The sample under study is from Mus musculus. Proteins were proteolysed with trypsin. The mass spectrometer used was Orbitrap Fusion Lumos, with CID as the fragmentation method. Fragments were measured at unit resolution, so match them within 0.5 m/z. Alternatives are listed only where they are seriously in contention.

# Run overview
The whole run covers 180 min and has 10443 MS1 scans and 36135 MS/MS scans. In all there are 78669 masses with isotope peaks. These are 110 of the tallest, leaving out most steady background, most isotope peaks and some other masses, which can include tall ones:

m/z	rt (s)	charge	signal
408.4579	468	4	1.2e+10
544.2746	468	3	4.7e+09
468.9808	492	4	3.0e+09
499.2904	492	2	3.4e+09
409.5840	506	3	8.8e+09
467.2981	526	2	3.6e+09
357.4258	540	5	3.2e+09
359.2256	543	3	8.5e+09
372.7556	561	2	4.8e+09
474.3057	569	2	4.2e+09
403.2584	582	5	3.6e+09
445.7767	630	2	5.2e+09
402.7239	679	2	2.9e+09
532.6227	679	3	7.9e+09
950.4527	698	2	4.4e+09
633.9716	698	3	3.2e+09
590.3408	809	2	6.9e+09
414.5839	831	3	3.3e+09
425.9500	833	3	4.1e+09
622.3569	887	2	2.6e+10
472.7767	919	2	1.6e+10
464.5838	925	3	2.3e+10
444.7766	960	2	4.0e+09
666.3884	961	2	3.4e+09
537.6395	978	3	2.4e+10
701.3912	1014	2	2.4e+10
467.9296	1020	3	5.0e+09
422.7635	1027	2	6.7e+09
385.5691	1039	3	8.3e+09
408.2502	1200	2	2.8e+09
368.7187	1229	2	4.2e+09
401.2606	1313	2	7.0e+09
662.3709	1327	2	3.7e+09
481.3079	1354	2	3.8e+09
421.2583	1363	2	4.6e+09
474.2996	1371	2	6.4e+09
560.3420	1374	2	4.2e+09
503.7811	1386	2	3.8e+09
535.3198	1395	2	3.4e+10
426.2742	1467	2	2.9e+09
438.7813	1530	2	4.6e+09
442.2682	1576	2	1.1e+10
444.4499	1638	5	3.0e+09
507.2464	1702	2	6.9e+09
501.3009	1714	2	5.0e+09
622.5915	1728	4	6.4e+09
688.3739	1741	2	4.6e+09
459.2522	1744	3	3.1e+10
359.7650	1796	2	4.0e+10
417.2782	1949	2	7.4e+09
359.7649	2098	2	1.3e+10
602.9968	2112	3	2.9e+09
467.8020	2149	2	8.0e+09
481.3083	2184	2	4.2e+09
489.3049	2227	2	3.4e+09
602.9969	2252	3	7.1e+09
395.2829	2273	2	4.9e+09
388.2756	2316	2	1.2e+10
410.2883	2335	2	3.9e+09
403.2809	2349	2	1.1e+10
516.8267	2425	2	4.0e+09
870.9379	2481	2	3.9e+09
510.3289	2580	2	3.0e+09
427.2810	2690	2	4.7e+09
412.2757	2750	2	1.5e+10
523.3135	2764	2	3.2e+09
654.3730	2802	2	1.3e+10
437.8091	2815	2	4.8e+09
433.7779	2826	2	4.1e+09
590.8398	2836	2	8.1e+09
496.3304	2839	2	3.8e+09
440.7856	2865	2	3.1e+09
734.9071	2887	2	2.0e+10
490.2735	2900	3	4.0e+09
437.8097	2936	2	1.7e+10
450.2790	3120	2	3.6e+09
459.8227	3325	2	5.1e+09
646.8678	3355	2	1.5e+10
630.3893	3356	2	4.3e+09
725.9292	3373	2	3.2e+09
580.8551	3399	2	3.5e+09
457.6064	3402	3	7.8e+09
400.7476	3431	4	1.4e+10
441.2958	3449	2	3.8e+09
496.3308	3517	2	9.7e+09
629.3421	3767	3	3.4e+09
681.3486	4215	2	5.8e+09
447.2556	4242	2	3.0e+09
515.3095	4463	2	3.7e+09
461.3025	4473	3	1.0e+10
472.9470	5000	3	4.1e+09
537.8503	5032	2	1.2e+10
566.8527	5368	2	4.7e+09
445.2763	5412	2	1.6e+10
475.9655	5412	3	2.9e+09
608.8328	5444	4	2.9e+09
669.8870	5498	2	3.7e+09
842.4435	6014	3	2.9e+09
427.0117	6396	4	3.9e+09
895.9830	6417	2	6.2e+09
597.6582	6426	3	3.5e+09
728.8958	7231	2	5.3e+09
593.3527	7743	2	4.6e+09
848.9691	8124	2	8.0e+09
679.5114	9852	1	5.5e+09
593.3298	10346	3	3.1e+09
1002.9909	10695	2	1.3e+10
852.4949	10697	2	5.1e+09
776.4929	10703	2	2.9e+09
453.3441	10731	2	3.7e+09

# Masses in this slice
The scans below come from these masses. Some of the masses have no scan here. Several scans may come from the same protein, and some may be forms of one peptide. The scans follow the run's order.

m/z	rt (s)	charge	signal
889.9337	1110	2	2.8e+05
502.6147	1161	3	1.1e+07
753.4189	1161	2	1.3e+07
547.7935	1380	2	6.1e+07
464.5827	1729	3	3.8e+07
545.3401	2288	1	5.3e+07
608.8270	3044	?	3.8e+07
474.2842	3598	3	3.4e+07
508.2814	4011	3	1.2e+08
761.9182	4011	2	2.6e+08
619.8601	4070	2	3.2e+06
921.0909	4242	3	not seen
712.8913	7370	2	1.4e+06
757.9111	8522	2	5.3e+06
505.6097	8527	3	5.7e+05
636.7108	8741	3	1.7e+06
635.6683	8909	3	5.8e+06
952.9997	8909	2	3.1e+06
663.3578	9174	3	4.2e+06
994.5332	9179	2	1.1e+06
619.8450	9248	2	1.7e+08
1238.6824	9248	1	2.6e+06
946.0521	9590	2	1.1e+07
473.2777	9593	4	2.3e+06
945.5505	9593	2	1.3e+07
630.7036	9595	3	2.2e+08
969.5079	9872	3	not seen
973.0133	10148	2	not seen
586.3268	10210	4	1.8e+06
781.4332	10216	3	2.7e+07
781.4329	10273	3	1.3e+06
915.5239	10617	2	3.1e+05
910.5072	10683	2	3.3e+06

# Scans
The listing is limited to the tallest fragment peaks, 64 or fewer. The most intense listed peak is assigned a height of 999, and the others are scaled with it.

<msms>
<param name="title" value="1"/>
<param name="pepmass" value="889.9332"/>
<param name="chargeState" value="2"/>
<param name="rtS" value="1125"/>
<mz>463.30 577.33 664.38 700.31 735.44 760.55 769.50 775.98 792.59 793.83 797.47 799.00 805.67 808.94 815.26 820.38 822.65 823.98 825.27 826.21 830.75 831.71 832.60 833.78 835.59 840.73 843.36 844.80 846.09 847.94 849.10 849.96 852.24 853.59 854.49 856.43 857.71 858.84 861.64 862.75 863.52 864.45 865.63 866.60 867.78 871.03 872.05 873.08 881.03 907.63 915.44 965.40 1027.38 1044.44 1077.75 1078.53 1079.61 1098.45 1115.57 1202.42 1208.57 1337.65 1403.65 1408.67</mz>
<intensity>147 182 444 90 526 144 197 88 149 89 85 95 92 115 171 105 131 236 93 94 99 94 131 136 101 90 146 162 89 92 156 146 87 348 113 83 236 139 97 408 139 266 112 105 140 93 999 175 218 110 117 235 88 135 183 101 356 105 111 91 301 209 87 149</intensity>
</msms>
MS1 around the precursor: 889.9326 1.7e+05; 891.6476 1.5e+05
Fragment ions:
ion	m/z
y2 +SK[TMT6plex]	463.30
y3 +N	577.33
y4 +S	664.38
y5 +A	735.44
y6 +E	864.45
y7 +T	965.40
y8 +N	1079.61
y9 +E	1208.57
y10 +E	1337.65
y11 +A	1408.67
y12^2 +E	769.50
b6	700.31
b8 +NT	915.44
b9 +E	1044.44
b10 +A	1115.57
b11 +S	1202.42
b13 +NS	1403.65
b9-17	1027.38
b10-17	1098.45
p-18^2	881.03
y6 isotope	865.63
Candidate: LQEAEENTEASNSK[TMT6plex] (99%)

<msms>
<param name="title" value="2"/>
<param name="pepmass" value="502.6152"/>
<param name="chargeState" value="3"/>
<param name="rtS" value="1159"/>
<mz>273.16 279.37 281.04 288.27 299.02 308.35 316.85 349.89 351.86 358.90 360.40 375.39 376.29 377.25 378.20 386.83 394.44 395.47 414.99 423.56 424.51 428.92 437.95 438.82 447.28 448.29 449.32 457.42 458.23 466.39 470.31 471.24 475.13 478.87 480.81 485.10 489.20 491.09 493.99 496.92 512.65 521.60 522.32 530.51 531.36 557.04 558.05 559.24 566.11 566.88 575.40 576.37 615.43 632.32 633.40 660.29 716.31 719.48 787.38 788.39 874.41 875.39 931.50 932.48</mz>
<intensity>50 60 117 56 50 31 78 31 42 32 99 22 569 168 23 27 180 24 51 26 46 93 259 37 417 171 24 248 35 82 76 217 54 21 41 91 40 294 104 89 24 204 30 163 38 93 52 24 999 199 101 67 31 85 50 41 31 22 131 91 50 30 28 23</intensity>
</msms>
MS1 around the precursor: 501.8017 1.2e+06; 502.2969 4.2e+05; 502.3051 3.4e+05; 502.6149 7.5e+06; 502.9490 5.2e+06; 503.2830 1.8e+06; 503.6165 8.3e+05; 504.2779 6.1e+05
Fragment ions:
ion	m/z
y1 +K[TMT6plex]	376.29
y2 +A	447.28
y3 +Q	575.40
y4 +G	632.32
y5 +S	719.48
y5^2	360.40
b3 +[TMT6plex]-GPS	471.24
b6 +STG	716.31
b7 +A	787.38
b7^2	394.44
b8 +S	874.41
b8^2	437.95
b9^2 +G	466.39
b10^2 +Q	530.51
b11^2 +A	566.11
b8-18^2	428.92
b9-18^2	457.42
p-18^3	496.92
y1 isotope	377.25
y2 isotope	448.29
b8 isotope	875.39
Candidate: [TMT6plex]-GPSSTGASGQAK[TMT6plex] (99%)

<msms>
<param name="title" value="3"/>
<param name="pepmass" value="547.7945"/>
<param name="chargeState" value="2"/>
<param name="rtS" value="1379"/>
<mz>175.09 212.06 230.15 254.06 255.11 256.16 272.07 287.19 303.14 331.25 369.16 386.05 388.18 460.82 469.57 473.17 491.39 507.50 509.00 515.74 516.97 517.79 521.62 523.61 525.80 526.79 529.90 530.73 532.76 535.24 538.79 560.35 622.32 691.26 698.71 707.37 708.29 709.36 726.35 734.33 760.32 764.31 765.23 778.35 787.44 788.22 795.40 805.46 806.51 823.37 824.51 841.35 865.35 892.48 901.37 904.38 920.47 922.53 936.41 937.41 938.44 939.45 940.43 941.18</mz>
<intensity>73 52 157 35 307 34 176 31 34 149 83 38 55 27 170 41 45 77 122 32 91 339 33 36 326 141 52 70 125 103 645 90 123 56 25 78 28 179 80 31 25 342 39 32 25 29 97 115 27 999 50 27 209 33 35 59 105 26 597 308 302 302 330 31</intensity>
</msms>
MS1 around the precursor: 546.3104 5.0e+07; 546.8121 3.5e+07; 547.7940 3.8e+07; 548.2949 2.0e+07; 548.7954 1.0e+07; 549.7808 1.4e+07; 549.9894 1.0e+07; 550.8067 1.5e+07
Fragment ions:
ion	m/z
y1 +R	175.09
y2 +P	272.07
y3 +N	386.05
y4 +S	473.17
y5 +S	560.35
y6 +F	707.37
y7 +G	764.31
b1 +[TMT6plex]-T	331.25
b2 +G	388.18
b3 +F	535.24
b4 +S	622.32
b5 +S	709.36
b6 +N	823.37
b7 +P	920.47
y2-18	254.06
y2-17	255.11
y3-17	369.16
b5-18	691.26
b6-18	805.46
a1	303.14
a6	795.40
a7	892.48
p-18^2	538.79
y6 isotope	708.29
y7 isotope	765.23
b6-18 isotope	806.51
b6 isotope	824.51
Candidate: [TMT6plex]-TGFSSNPR (99%)

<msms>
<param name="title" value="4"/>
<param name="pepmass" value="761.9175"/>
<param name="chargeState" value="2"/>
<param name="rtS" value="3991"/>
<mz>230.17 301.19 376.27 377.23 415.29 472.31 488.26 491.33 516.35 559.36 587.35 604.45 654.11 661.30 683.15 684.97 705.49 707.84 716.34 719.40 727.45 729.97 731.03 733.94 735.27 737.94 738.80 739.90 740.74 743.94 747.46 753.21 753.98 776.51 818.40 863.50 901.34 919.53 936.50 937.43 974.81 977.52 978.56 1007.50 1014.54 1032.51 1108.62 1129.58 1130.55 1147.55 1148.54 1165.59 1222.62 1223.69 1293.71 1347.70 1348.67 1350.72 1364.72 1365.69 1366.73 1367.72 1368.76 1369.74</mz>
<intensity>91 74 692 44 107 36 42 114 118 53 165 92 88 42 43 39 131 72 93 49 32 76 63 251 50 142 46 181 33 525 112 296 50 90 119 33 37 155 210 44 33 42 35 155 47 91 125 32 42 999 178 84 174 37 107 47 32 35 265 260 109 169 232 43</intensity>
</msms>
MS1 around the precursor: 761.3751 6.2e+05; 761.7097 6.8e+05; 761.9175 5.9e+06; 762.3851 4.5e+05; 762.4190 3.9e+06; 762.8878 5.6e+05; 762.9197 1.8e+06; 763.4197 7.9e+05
Fragment ions:
ion	m/z
y1 +K[TMT6plex]	376.27
y2 +D	491.33
y3 +L	604.45
y4 +T	705.49
y5 +A	776.51
y6 +C[Carbamidomethyl]	936.50
y7 +A	1007.50
y8 +T	1108.62
y9 +N	1222.62
b1 +[TMT6plex]-A	301.19
b2 +N	415.29
b3 +T	516.35
b4 +A	587.35
b5 +C[Carbamidomethyl]	747.46
b6 +A	818.40
b8 +TL	1032.51
b9 +D	1147.55
b8-18	1014.54
b9-18	1129.58
b9-17	1130.55
a3	488.26
a4	559.36
a5	719.40
b7 or y6-17	919.53
p-18^2	753.21
y1 isotope	377.23
y6 isotope	937.43
b9 isotope	1148.54
y9 isotope	1223.69
Candidate: [TMT6plex]-ANTAC[Carbamidomethyl]ATLDK[TMT6plex] (99%)

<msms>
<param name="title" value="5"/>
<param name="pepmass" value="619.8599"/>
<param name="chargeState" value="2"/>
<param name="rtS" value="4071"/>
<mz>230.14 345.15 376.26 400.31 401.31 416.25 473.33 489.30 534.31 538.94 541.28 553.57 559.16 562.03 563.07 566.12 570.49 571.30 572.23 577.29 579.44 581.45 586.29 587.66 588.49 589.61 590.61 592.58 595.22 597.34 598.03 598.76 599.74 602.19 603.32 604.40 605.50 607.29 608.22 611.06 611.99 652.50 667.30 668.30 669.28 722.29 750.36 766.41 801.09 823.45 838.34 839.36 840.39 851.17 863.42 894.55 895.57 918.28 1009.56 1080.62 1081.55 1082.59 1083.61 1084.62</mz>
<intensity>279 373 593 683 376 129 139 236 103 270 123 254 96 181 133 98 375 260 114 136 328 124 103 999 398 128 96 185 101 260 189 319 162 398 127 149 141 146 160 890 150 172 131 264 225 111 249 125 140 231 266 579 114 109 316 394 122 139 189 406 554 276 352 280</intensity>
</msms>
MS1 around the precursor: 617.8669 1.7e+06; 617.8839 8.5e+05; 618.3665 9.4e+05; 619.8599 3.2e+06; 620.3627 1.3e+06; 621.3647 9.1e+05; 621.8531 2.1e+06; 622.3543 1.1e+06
Fragment ions:
ion	m/z
y1 +K[TMT6plex]	376.26
y2 +I	489.30
y3 +Y	652.50
y4 +N	766.41
y5 +G	823.45
y6 +A	894.55
b1 +[TMT6plex]-D	345.15
b2 +A	416.25
b3 +G	473.33
b5 +NY	750.36
b6 +I	863.42
p-18^2	611.06
y6 isotope	895.57
Candidate: [TMT6plex]-DAGNYIK[TMT6plex] (99%)

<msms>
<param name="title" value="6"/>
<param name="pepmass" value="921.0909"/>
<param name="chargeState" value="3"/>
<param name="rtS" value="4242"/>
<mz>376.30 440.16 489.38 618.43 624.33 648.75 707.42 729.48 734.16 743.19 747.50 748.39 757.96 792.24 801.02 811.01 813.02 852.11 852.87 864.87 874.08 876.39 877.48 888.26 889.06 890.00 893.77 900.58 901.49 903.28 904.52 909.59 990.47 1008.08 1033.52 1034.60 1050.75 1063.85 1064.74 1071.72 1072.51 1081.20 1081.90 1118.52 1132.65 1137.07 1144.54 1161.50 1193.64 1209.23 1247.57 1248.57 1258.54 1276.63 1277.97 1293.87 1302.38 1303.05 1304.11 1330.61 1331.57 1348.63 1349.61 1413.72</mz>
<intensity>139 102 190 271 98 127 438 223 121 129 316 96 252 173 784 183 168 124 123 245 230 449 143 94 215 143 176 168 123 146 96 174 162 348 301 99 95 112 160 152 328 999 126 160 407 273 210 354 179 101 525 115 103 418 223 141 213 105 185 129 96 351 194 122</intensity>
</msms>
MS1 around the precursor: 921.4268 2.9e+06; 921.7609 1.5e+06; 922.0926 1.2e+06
Fragment ions:
ion	m/z
y1 +K[TMT6plex]	376.30
y2 +L	489.38
y3 +E	618.43
y4 +E	747.50
y7 +DGN	1033.52
y8 +Q	1161.50
y9 +D	1276.63
y10 +H	1413.72
y10^2	707.42
y11^2 +T	757.96
y16^2	1064.74
y18^2 +C[Carbamidomethyl]E	1209.23
b5	876.39
b6 +N	990.47
b7 +Q	1118.52
b8 +E	1247.57
b9 +T	1348.63
b11^2 +HD	801.02
b12^2 +Q	864.87
b16^2	1072.51
b17^2 +E	1137.07
b18^2 +L	1193.64
y4-18	729.48
b9-18	1330.61
b15^2 or y15^2	1008.08
y4 isotope	748.39
b5 isotope	877.48
y7 isotope	1034.60
b8 isotope	1248.57
b9-18 isotope	1331.57
b9 isotope	1349.61
Candidate: [TMT6plex]-DC[Carbamidomethyl]ELENQETHDQDGNEELK[TMT6plex] (99%)

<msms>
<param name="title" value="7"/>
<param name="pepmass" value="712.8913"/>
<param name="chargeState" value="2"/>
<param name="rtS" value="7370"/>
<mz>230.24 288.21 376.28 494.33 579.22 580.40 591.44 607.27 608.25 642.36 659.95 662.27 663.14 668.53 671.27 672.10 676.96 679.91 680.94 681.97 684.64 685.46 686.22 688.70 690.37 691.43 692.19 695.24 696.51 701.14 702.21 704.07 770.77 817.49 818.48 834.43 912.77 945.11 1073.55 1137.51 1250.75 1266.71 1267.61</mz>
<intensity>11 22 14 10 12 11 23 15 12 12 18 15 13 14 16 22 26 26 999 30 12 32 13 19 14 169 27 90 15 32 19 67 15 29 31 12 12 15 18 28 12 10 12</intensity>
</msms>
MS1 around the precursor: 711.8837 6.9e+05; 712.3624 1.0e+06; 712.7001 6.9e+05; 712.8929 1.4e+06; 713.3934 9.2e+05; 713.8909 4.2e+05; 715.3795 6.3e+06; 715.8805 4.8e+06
Fragment ions:
ion	m/z
y2 +IR	288.21
b3 +[TMT6plex]-TFL	591.44
b8	1137.51
y7-17	817.49
p-18^2	704.07
Candidate: [TMT6plex]-TFLVGNM[Oxidation]EIR (90%)

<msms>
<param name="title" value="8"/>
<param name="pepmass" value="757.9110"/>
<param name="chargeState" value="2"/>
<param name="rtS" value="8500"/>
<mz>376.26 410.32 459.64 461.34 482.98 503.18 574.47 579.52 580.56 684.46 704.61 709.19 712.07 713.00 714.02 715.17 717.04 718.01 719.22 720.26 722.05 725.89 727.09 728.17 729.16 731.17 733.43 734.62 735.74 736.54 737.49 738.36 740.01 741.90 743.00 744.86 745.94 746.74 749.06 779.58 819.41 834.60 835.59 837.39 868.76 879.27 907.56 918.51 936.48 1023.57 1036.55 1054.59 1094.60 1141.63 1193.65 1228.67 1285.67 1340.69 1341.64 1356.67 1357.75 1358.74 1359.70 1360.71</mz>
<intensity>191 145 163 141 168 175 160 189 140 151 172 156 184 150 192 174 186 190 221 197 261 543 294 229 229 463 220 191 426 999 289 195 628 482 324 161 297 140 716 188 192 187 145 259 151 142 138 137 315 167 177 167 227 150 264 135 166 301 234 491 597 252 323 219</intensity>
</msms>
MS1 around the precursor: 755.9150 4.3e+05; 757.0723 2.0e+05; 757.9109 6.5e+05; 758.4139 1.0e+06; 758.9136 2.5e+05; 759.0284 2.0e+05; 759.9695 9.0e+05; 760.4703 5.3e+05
Fragment ions:
ion	m/z
y7	779.58
y8 +Q	907.56
y9 +F	1054.59
y10 +S	1141.63
y11 +S	1228.67
b3 +[TMT6plex]-GSS	461.34
b5 +FQ	736.54
b6 +T	837.39
b7 +V	936.48
b8 +S	1023.57
b9 +A	1094.60
b10 +V	1193.65
b11 +F	1340.69
y9-18	1036.55
b6-18	819.41
b7-18	918.51
p-18^2	749.06
b5 isotope	737.49
b11 isotope	1341.64
Candidate: [TMT6plex]-GSSFQTVSAVFR (99%)

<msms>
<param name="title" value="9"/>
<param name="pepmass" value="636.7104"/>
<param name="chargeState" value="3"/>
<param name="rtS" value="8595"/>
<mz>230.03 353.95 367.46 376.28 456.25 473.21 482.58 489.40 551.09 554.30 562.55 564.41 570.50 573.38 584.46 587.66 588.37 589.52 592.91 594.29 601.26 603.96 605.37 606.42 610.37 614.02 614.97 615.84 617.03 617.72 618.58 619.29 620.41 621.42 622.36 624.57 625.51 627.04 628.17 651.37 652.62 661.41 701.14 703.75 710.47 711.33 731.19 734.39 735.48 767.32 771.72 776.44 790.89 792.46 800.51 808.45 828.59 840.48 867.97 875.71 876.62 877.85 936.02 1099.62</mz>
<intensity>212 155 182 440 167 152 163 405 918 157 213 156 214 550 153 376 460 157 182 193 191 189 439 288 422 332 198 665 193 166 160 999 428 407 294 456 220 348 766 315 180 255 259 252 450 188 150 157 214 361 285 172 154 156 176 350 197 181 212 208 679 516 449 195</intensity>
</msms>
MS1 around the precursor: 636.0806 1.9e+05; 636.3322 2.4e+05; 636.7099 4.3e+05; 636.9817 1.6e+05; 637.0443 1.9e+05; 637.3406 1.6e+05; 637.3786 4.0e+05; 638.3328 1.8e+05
Fragment ions:
ion	m/z
y1 +K[TMT6plex]	376.28
y2 +I	489.40
y5 +FGD	808.45
b2 +[TMT6plex]-K[TMT6plex]F	734.39
b6^2	551.09
b7^2 +F	624.57
b9^2 +GD	710.47
b10^2 +I	767.32
y9^2 or b1	587.66
y4 or y10^2	661.41
Candidate: [TMT6plex]-K[TMT6plex]FPPGDFGDIK[TMT6plex] (99%)

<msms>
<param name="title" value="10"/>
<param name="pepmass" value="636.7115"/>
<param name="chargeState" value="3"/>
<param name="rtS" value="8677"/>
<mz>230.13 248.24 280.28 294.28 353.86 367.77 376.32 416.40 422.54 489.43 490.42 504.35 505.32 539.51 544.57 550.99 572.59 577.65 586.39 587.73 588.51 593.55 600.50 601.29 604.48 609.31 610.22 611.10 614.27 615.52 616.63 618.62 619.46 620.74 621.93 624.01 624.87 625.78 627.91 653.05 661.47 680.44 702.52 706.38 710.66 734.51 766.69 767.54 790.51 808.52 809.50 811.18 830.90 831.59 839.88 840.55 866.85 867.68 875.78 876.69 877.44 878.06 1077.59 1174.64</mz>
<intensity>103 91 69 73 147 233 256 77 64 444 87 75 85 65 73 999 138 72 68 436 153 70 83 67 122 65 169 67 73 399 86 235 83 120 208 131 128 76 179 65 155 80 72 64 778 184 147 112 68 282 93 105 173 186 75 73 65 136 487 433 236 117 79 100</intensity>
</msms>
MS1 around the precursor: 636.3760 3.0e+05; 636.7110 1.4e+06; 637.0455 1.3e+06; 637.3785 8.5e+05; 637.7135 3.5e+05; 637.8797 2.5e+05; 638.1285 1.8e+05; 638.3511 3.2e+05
The same precursor as scan 9. Recurring here: that scan's b2, b6^2, b9^2, y1, y2 and y5.
Fragment ions:
ion	m/z
y1 +K[TMT6plex]	376.32
y2 +I	489.43
y3 +D	604.48
y4 +G	661.47
y5 +F	808.52
y8 +PGD	1077.59
y8^2	539.51
y9 +P	1174.64
y9^2	587.73
b1^2 +[TMT6plex]-K[TMT6plex]	294.28
b2 +F	734.51
b2^2	367.77
b3 +P	831.59
b3^2	416.40
b6^2 +PGD	550.99
b9^2 +FGD	710.66
y3-18	586.39
y5-18	790.51
b7-18^2	615.52
y2 isotope	490.42
y5 isotope	809.50
Candidate: [TMT6plex]-K[TMT6plex]FPPGDFGDIK[TMT6plex] (99%)

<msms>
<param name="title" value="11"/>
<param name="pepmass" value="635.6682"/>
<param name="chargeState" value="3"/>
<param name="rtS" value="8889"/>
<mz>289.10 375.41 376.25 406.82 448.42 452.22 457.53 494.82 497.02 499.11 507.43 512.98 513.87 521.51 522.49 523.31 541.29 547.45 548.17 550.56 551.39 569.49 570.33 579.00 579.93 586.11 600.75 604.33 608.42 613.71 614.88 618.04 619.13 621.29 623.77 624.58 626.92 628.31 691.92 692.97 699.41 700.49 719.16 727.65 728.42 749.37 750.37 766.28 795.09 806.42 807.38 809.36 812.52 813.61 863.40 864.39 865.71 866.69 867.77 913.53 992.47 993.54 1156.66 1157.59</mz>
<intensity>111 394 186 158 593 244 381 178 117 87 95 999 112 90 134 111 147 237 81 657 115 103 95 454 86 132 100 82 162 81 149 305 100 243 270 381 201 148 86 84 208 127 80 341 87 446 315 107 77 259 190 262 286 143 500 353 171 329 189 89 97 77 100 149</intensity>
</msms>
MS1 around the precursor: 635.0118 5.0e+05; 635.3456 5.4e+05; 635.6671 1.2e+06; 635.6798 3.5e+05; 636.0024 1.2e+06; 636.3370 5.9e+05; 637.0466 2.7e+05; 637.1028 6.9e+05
Fragment ions:
ion	m/z
y2 +NR	289.10
y3 +Y	452.22
y4 +A	523.31
y6 +PE	749.37
y6^2	375.41
y7 +G	806.42
y8 +G	863.40
y9 +E	992.47
y9^2	497.02
y10^2 +T	547.45
b4	628.31
b5 +A	699.41
b6 +L	812.52
b7 +T	913.53
b9^2 +EG	550.56
b10 +G	1156.66
b10^2	579.00
b12^2 +PE	691.92
b13^2 +A	727.65
b8-18^2	512.98
b9-18^2	541.29
b13-17^2	719.16
b6 isotope	813.61
y8 isotope	864.39
y9 isotope	993.54
Candidate: [TMT6plex]-LAVDALTEGGPEAYNR (99%)

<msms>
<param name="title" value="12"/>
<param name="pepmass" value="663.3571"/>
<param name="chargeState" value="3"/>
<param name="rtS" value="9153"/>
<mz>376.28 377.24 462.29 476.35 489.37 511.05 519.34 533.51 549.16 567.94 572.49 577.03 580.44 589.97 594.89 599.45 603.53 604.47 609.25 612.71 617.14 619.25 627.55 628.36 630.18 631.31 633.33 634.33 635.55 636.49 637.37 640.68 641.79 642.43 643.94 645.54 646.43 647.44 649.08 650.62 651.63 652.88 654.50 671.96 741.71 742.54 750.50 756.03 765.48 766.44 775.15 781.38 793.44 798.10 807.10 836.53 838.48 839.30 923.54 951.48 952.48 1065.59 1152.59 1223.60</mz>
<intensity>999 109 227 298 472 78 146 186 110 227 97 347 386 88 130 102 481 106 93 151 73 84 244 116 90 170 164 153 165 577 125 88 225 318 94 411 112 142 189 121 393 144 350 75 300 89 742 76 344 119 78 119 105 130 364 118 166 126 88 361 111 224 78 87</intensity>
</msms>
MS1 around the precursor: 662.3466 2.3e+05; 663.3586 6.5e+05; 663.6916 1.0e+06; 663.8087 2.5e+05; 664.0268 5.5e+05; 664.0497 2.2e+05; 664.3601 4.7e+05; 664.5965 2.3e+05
Fragment ions:
ion	m/z
y1 +K[TMT6plex]	376.28
y2 +L	489.37
y3 +M[Oxidation]	636.49
y4 +E	765.48
y5 +A	836.53
y6 +S	923.54
y6^2	462.29
y7^2 +N	519.34
b5	781.38
b6 +G	838.48
b7 +L	951.48
b7^2	476.35
b8 +N	1065.59
b8^2	533.51
b9 +S	1152.59
b9^2	577.03
b10 +A	1223.60
b12^2 +EM[Oxidation]	750.50
b13^2 +L	807.10
y7-17^2	511.05
b9-18^2	567.94
b10-18^2	603.53
b13-18^2	798.10
y1 isotope	377.24
y3 isotope	637.37
y4 isotope	766.44
b7 isotope	952.48
Candidate: [TMT6plex]-AGYLM[Oxidation]GLNSAEM[Oxidation]LK[TMT6plex] (99%)

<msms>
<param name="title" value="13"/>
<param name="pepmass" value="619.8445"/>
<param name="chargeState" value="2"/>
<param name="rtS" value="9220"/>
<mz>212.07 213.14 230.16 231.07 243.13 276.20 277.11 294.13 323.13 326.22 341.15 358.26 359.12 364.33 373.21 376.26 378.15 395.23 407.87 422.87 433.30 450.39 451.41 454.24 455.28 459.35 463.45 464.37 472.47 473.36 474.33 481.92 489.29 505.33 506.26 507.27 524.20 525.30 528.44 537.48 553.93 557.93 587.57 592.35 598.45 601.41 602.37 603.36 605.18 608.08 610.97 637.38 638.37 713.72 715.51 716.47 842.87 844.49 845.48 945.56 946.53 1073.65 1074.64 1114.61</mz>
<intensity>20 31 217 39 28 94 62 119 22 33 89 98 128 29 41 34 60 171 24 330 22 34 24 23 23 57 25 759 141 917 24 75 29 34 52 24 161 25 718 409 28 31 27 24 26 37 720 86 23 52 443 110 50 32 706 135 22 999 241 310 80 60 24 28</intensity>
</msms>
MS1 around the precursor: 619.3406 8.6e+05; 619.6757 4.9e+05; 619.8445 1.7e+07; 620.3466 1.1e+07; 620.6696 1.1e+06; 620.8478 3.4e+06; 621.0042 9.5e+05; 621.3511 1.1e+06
Fragment ions:
ion	m/z
y2 +QF	294.13
y3 +T	395.23
y4 +E	524.20
y5 +I	637.38
b3 +[TMT6plex]-TTG	489.29
b4 +I	602.37
b5 +I	715.51
b6 +E	844.49
b7 +T	945.56
b8 +Q	1073.65
y2-18	276.20
y3-17	378.15
y4-18	506.26
p-18^2	610.97
y4 isotope	525.30
b4 isotope	603.36
y5 isotope	638.37
b5 isotope	716.47
b6 isotope	845.48
b7 isotope	946.53
b8 isotope	1074.64
Candidate: [TMT6plex]-TTGIIETQF (99%)

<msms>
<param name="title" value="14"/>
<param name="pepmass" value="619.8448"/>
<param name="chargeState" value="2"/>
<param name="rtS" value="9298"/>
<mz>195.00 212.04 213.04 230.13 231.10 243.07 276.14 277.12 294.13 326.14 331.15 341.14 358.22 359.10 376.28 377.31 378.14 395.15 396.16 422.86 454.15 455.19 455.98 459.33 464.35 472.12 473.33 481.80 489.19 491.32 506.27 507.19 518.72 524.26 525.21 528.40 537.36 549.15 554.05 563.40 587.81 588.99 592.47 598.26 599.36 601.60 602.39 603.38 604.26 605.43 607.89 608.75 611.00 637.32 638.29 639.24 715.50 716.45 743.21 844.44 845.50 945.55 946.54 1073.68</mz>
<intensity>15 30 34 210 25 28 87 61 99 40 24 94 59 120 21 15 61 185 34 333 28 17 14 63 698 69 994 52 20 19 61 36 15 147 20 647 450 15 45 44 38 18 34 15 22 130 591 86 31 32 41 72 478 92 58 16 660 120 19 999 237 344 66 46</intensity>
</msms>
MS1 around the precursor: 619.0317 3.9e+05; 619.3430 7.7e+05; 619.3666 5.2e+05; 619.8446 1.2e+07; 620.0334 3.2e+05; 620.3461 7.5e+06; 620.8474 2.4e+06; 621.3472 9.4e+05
The same precursor as scan 13. Recurring here: that scan's b5, b6, b7, b8, y2, y3, y4 and y5.
Fragment ions:
ion	m/z
y2 +QF	294.13
y3 +T	395.15
y4 +E	524.26
y5 +I	637.32
b1 +[TMT6plex]-T	331.15
b4 +TGI	602.39
b5 +I	715.50
b6 +E	844.44
b7 +T	945.55
b8 +Q	1073.68
y2-18	276.14
y3-17	378.14
y4-18	506.27
p-18^2	611.00
y3 isotope	396.16
y4 isotope	525.21
b4 isotope	603.38
b5 isotope	716.45
b6 isotope	845.50
b7 isotope	946.54
Candidate: [TMT6plex]-TTGIIETQF (99%)

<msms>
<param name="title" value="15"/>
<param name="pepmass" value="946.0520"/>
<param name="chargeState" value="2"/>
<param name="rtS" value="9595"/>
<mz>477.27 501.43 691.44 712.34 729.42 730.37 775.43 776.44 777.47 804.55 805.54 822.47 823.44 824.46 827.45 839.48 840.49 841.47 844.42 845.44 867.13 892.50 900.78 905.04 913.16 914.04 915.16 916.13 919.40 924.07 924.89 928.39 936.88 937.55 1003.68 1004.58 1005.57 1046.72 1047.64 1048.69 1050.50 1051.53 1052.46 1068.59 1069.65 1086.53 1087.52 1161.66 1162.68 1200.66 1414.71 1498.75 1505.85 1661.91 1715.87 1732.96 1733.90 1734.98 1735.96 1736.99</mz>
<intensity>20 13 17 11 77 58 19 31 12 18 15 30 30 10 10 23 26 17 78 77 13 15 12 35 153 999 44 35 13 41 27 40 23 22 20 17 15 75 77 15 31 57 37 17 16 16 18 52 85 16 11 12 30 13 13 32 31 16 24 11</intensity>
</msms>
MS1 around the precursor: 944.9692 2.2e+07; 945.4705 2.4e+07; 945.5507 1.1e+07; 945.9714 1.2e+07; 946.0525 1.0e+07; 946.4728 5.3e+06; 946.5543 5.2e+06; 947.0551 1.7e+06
Fragment ions:
ion	m/z
y2 +TK[TMT6plex]	477.27
y7	1046.72
y8 +D	1161.66
b4	729.42
b5 +D	844.42
Candidate: [TMT6plex]-RDIDDLELTLTK[TMT6plex] selected as M+1 (90%)

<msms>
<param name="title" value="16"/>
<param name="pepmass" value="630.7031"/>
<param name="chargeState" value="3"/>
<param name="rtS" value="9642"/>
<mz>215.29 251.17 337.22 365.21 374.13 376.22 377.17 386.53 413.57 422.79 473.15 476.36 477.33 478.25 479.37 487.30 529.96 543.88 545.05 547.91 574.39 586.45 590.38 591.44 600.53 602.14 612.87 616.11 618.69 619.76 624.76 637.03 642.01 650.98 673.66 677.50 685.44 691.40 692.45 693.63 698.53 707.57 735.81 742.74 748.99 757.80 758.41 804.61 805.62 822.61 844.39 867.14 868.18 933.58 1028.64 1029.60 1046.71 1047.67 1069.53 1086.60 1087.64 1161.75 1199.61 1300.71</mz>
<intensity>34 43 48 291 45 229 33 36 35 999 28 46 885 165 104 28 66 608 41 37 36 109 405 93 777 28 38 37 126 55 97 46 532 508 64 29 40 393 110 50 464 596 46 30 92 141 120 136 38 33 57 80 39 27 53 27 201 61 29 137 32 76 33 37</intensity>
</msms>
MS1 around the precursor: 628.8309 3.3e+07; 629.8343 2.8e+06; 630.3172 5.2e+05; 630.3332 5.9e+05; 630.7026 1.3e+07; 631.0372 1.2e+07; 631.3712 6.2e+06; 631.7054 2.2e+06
Fragment ions:
ion	m/z
y1 +K[TMT6plex]	376.22
y2 +T	477.33
y3 +L	590.38
y4 +T	691.40
y5 +L	804.61
y6 +E	933.58
y7 +L	1046.71
y8 +D	1161.75
b2^2 +[TMT6plex]-RD	251.17
b4^2 +ID	365.21
b5 +D	844.39
b5^2	422.79
b7 +LE	1086.60
b7^2	543.88
b8 +L	1199.61
b8^2	600.53
b9 +T	1300.71
b9^2	650.98
b10^2 +L	707.57
b11^2 +T	757.80
y7-18	1028.64
b7-17	1069.53
b9-18^2	642.01
b10-18^2	698.53
b11-18^2	748.99
a3	586.45
p-18^3	624.76
y1 isotope	377.17
y2 isotope	478.25
y3 isotope	591.44
y4 isotope	692.45
y5 isotope	805.62
y7 isotope	1047.67
b7 isotope	1087.64
Candidate: [TMT6plex]-RDIDDLELTLTK[TMT6plex] (99%)

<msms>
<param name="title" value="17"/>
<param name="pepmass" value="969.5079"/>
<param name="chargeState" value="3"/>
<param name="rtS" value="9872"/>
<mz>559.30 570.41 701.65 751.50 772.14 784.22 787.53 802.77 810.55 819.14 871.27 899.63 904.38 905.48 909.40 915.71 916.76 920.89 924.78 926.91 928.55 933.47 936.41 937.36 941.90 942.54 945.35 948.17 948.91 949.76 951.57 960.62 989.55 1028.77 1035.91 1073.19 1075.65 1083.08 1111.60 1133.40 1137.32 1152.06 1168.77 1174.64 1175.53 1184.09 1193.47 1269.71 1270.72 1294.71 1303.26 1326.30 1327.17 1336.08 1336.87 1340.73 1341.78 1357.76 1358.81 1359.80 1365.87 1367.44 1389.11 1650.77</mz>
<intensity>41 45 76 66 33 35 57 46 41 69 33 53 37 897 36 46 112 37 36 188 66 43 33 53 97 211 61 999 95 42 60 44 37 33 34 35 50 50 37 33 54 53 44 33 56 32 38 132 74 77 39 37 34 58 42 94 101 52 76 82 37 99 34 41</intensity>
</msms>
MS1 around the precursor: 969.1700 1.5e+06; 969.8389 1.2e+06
Fragment ions:
ion	m/z
y3 +PPK[TMT6plex]	570.41
y6 +PM[Oxidation]N	928.55
y7 +F	1075.65
y8 +V	1174.64
y12^2	810.55
b3 +[TMT6plex]-TLD	559.30
b15^2	989.55
b17^2 +PM[Oxidation]	1111.60
b18^2 +N	1168.77
b6-17	942.54
b9-17	1269.71
b9-17 isotope	1270.72
Candidate: [TMT6plex]-TLDDRELTLN[Deamidated]SDQVFPM[Oxidation]NPPK[TMT6plex] selected as M+1 (40%) or something unlisted (60%)

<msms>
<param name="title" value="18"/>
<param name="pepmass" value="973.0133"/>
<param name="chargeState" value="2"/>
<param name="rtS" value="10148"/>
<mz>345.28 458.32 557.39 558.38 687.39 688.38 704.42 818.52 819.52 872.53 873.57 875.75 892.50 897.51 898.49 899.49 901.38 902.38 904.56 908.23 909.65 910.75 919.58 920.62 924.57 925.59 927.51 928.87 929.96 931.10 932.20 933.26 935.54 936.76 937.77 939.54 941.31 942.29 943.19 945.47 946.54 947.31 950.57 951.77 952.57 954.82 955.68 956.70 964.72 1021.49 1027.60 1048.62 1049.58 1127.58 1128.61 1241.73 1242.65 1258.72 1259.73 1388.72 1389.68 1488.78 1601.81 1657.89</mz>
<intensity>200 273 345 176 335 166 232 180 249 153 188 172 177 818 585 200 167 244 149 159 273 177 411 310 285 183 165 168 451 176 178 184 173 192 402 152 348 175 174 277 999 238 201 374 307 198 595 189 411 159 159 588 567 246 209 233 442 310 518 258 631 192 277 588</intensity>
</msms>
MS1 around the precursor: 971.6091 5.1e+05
Fragment ions:
ion	m/z
y6	687.39
y8 +PL	897.51
y10 +TE	1127.58
y12 +FN	1388.72
b1 +[TMT6plex]-D	345.28
b2 +L	458.32
b3 +V	557.39
b4 +F	704.42
b5 +N	818.52
b6 +T	919.58
b7 +E	1048.62
b9 +PL	1258.72
b6-17	902.38
y11 or b9-17	1241.73
y6 isotope	688.38
y8 isotope	898.49
b6 isotope	920.62
Candidate: [TMT6plex]-DLVFNTEPLPSVDNR (99%)

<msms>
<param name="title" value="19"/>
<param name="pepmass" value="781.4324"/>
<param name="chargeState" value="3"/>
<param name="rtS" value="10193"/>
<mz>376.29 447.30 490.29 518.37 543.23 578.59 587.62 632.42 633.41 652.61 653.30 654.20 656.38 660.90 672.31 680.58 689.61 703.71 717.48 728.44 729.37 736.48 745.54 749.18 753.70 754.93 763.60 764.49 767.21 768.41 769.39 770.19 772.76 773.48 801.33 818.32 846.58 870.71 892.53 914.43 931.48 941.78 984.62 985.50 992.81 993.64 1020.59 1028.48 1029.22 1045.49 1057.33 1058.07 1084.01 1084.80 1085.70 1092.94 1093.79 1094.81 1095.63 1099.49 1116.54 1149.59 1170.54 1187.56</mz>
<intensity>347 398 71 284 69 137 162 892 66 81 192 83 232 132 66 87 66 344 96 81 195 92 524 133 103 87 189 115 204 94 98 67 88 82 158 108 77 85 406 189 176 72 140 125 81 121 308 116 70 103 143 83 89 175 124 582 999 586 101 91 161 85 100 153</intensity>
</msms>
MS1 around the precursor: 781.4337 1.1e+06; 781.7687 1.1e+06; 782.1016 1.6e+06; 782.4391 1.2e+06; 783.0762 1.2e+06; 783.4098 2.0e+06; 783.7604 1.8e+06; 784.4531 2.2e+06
Fragment ions:
ion	m/z
y1 +K[TMT6plex]	376.29
y2 +N	490.29
y4 +NL	717.48
y5 +E	846.58
y7 +FR	1149.59
y10^2 +SAV	703.71
y11^2 +V	753.70
y14^2 +FQT	941.78
y16^2 +SS	1028.48
b5	736.48
b12^2	749.18
b14^2 +EN	870.71
Candidate: [TMT6plex]-GSSFQTVSAVFRENLNK[TMT6plex] (99%)

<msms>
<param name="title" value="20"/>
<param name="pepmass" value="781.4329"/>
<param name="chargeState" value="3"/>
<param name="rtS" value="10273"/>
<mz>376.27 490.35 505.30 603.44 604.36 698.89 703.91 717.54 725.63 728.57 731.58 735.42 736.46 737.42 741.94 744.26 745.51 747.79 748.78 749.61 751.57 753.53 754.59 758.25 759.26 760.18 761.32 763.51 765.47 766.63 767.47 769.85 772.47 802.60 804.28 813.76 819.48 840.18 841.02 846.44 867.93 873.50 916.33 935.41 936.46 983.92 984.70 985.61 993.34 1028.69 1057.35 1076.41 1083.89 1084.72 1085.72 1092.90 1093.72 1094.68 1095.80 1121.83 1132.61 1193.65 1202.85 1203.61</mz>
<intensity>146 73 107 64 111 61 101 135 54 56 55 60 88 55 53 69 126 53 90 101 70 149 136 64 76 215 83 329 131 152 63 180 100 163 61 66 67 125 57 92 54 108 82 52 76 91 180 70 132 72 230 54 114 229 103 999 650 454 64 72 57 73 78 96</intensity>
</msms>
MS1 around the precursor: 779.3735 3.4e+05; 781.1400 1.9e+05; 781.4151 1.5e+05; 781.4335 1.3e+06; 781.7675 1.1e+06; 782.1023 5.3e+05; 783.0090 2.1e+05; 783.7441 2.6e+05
The same precursor as scan 19. The peaks in common include that scan's b12^2, y1, y2, y4, y5, y10^2, y11^2 and y16^2.
Fragment ions:
ion	m/z
y1 +K[TMT6plex]	376.27
y2 +N	490.35
y3 +L	603.44
y4 +N	717.54
y5 +E	846.44
y10^2	703.91
y11^2 +V	753.53
y16^2	1028.69
b5	736.46
b7 +TV	936.46
b10 +SAV	1193.65
b12^2 +FR	748.78
b13^2 +E	813.76
b16^2 +NLN	983.92
y7-17	1132.61
b6-18	819.48
b5 isotope	737.42
Candidate: [TMT6plex]-GSSFQTVSAVFRENLNK[TMT6plex] (99%)

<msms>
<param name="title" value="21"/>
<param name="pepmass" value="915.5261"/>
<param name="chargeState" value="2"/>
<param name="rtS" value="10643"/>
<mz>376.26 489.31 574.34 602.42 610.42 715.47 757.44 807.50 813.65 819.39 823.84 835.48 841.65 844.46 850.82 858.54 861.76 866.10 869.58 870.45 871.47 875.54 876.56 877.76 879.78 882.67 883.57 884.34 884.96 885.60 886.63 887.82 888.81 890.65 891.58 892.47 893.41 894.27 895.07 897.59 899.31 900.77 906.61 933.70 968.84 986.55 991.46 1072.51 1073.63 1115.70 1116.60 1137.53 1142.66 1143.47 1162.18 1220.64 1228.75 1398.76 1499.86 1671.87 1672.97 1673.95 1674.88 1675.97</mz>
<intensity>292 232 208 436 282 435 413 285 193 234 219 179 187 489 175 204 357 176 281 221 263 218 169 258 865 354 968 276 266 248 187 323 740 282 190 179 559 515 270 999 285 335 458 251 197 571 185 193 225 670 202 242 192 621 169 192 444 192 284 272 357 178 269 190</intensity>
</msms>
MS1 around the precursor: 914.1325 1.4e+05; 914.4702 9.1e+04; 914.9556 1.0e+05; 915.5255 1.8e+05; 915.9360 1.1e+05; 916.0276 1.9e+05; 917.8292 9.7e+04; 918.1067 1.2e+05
Relative to scan 14, the neutral mass is about 591.36 Da heavier. Shared peaks include that scan's b4, b5, b6 and b8. Shifted by that mass: that scan's y2 to 885.60 (y5 here), y3 to 986.55 (y6 here), y4 to 1115.70 (y7 here), y5 to 1228.75 (y8 here).
Fragment ions:
ion	m/z
y1 +K[TMT6plex]	376.26
y3 +SF	610.42
y4 +F	757.44
y5 +Q	885.60
y6 +T	986.55
y7 +E	1115.70
y8 +I	1228.75
y10 +GI	1398.76
y11 +T	1499.86
b3 +[TMT6plex]-TTG	489.31
b4 +I	602.42
b5 +I	715.47
b6 +E	844.46
b8 +TQ	1073.63
b9 +F	1220.64
a4	574.34
p-18^2	906.61
y7 isotope	1116.60
Candidate: [TMT6plex]-TTGIIETQFSFK[TMT6plex] (99%)

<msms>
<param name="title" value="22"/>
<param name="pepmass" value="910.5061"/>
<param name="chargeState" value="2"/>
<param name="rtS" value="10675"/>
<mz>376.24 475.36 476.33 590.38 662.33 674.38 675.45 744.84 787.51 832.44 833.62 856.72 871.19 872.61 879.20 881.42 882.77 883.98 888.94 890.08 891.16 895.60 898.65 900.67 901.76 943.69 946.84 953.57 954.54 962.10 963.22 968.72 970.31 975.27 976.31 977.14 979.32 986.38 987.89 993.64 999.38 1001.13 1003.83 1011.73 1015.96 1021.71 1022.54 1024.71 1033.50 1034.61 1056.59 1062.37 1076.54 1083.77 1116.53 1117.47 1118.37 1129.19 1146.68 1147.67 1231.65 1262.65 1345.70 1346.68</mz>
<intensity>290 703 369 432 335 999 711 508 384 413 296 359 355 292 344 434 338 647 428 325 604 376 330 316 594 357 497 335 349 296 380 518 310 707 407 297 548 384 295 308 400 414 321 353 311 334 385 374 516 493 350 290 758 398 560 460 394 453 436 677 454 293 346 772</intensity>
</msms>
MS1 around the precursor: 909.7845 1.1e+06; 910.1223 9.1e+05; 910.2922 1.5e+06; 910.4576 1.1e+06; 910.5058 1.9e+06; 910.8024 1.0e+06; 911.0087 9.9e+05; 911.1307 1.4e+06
Fragment ions:
ion	m/z
y1 +K[TMT6plex]	376.24
y2 +V	475.36
y3 +D	590.38
y7	1033.50
y8 +I	1146.68
b4	674.38
b5 +I	787.51
b10	1345.70
a6	872.61
p-18^2	901.76
Candidate: [TMT6plex]-SLEDILTNDDVK[TMT6plex] (99%)

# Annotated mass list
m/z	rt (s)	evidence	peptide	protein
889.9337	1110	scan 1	LQEAEENTEASNSK[TMT6plex]	Myh13
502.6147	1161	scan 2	[TMT6plex]-GPSSTGASGQAK[TMT6plex]	Sltm
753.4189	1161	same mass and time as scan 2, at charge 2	[TMT6plex]-GPSSTGASGQAK[TMT6plex]	Sltm
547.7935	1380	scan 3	[TMT6plex]-TGFSSNPR	Cilp
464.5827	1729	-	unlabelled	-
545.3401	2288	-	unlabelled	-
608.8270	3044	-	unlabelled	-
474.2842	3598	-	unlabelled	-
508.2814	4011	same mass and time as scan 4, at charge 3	[TMT6plex]-ANTAC[Carbamidomethyl]ATLDK[TMT6plex]	Myh13
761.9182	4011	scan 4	[TMT6plex]-ANTAC[Carbamidomethyl]ATLDK[TMT6plex]	Myh13
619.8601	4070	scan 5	[TMT6plex]-DAGNYIK[TMT6plex]	Gnat1 (or a close relative)
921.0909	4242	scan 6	[TMT6plex]-DC[Carbamidomethyl]ELENQETHDQDGNEELK[TMT6plex]	Sltm
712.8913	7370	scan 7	[TMT6plex]-TFLVGNM[Oxidation]EIR	Cilp
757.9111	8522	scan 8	[TMT6plex]-GSSFQTVSAVFR	Myh13
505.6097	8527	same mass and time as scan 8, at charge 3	[TMT6plex]-GSSFQTVSAVFR	Myh13
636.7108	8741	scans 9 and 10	[TMT6plex]-K[TMT6plex]FPPGDFGDIK[TMT6plex]	Gucy2f
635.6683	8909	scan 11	[TMT6plex]-LAVDALTEGGPEAYNR	Fam83h
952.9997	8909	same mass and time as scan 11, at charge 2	[TMT6plex]-LAVDALTEGGPEAYNR	Fam83h
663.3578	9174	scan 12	[TMT6plex]-AGYLM[Oxidation]GLNSAEM[Oxidation]LK[TMT6plex]	Myh13
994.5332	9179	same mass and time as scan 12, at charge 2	[TMT6plex]-AGYLM[Oxidation]GLNSAEM[Oxidation]LK[TMT6plex]	Myh13
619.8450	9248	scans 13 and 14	[TMT6plex]-TTGIIETQF	Gnat1 (or a close relative)
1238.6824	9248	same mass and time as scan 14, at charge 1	[TMT6plex]-TTGIIETQF	Gnat1 (or a close relative)
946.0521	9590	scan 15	[TMT6plex]-RDIDDLELTLTK[TMT6plex] selected as M+1	Myh13
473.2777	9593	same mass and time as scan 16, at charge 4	[TMT6plex]-RDIDDLELTLTK[TMT6plex]	Myh13
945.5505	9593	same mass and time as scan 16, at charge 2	[TMT6plex]-RDIDDLELTLTK[TMT6plex]	Myh13
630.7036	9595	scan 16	[TMT6plex]-RDIDDLELTLTK[TMT6plex]	Myh13
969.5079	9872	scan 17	[TMT6plex]-TLDDRELTLN[Deamidated]SDQVFPM[Oxidation]NPPK[TMT6plex] selected as M+1 (only a guess)	Myh13, if the peptide is right
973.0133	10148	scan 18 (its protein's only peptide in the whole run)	[TMT6plex]-DLVFNTEPLPSVDNR	Usp34 (rests on one peptide)
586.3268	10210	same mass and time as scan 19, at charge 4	[TMT6plex]-GSSFQTVSAVFRENLNK[TMT6plex]	Myh13
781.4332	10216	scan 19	[TMT6plex]-GSSFQTVSAVFRENLNK[TMT6plex]	Myh13
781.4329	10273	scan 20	[TMT6plex]-GSSFQTVSAVFRENLNK[TMT6plex]	Myh13
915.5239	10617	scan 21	[TMT6plex]-TTGIIETQFSFK[TMT6plex]	Gnat1 (or a close relative)
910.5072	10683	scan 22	[TMT6plex]-SLEDILTNDDVK[TMT6plex]	Gucy2f

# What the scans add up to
- Scans 1, 4, 8, 12, 15, 16, 19 and 20: 6 peptides of Myosin, heavy polypeptide 13, skeletal muscle (Myh13, B1AR69). These scans cover residues 386-399, 645-661, 956-967, 1401-1414 and 1439-1448 of its 1938 residues. Scan 17 may belong here too.
- Scans 2 and 6: 2 peptides of SAFB-like transcription modulator (Sltm, Q8CH25). These scans cover residues 106-124 and 341-352 of its 1031 residues.
- Scans 3 and 7: 2 peptides of Cartilage intermediate layer protein 1 (Cilp, Q66K08). These scans cover residues 728-737 and 784-791 of its 1184 residues.
- Scans 5, 13, 14 and 21: 3 peptides of Guanine nucleotide-binding protein G(t) subunit alpha-1 (Gnat1, P20612). These scans cover residues 177-188 and 294-300 of its 350 residues. Each could also come from a close relative.
- Scans 9, 10 and 22: 2 peptides of Retinal guanylyl cyclase 2 (Gucy2f, Q5SDA5). These scans cover residues 575-585 and 630-641 of its 1108 residues.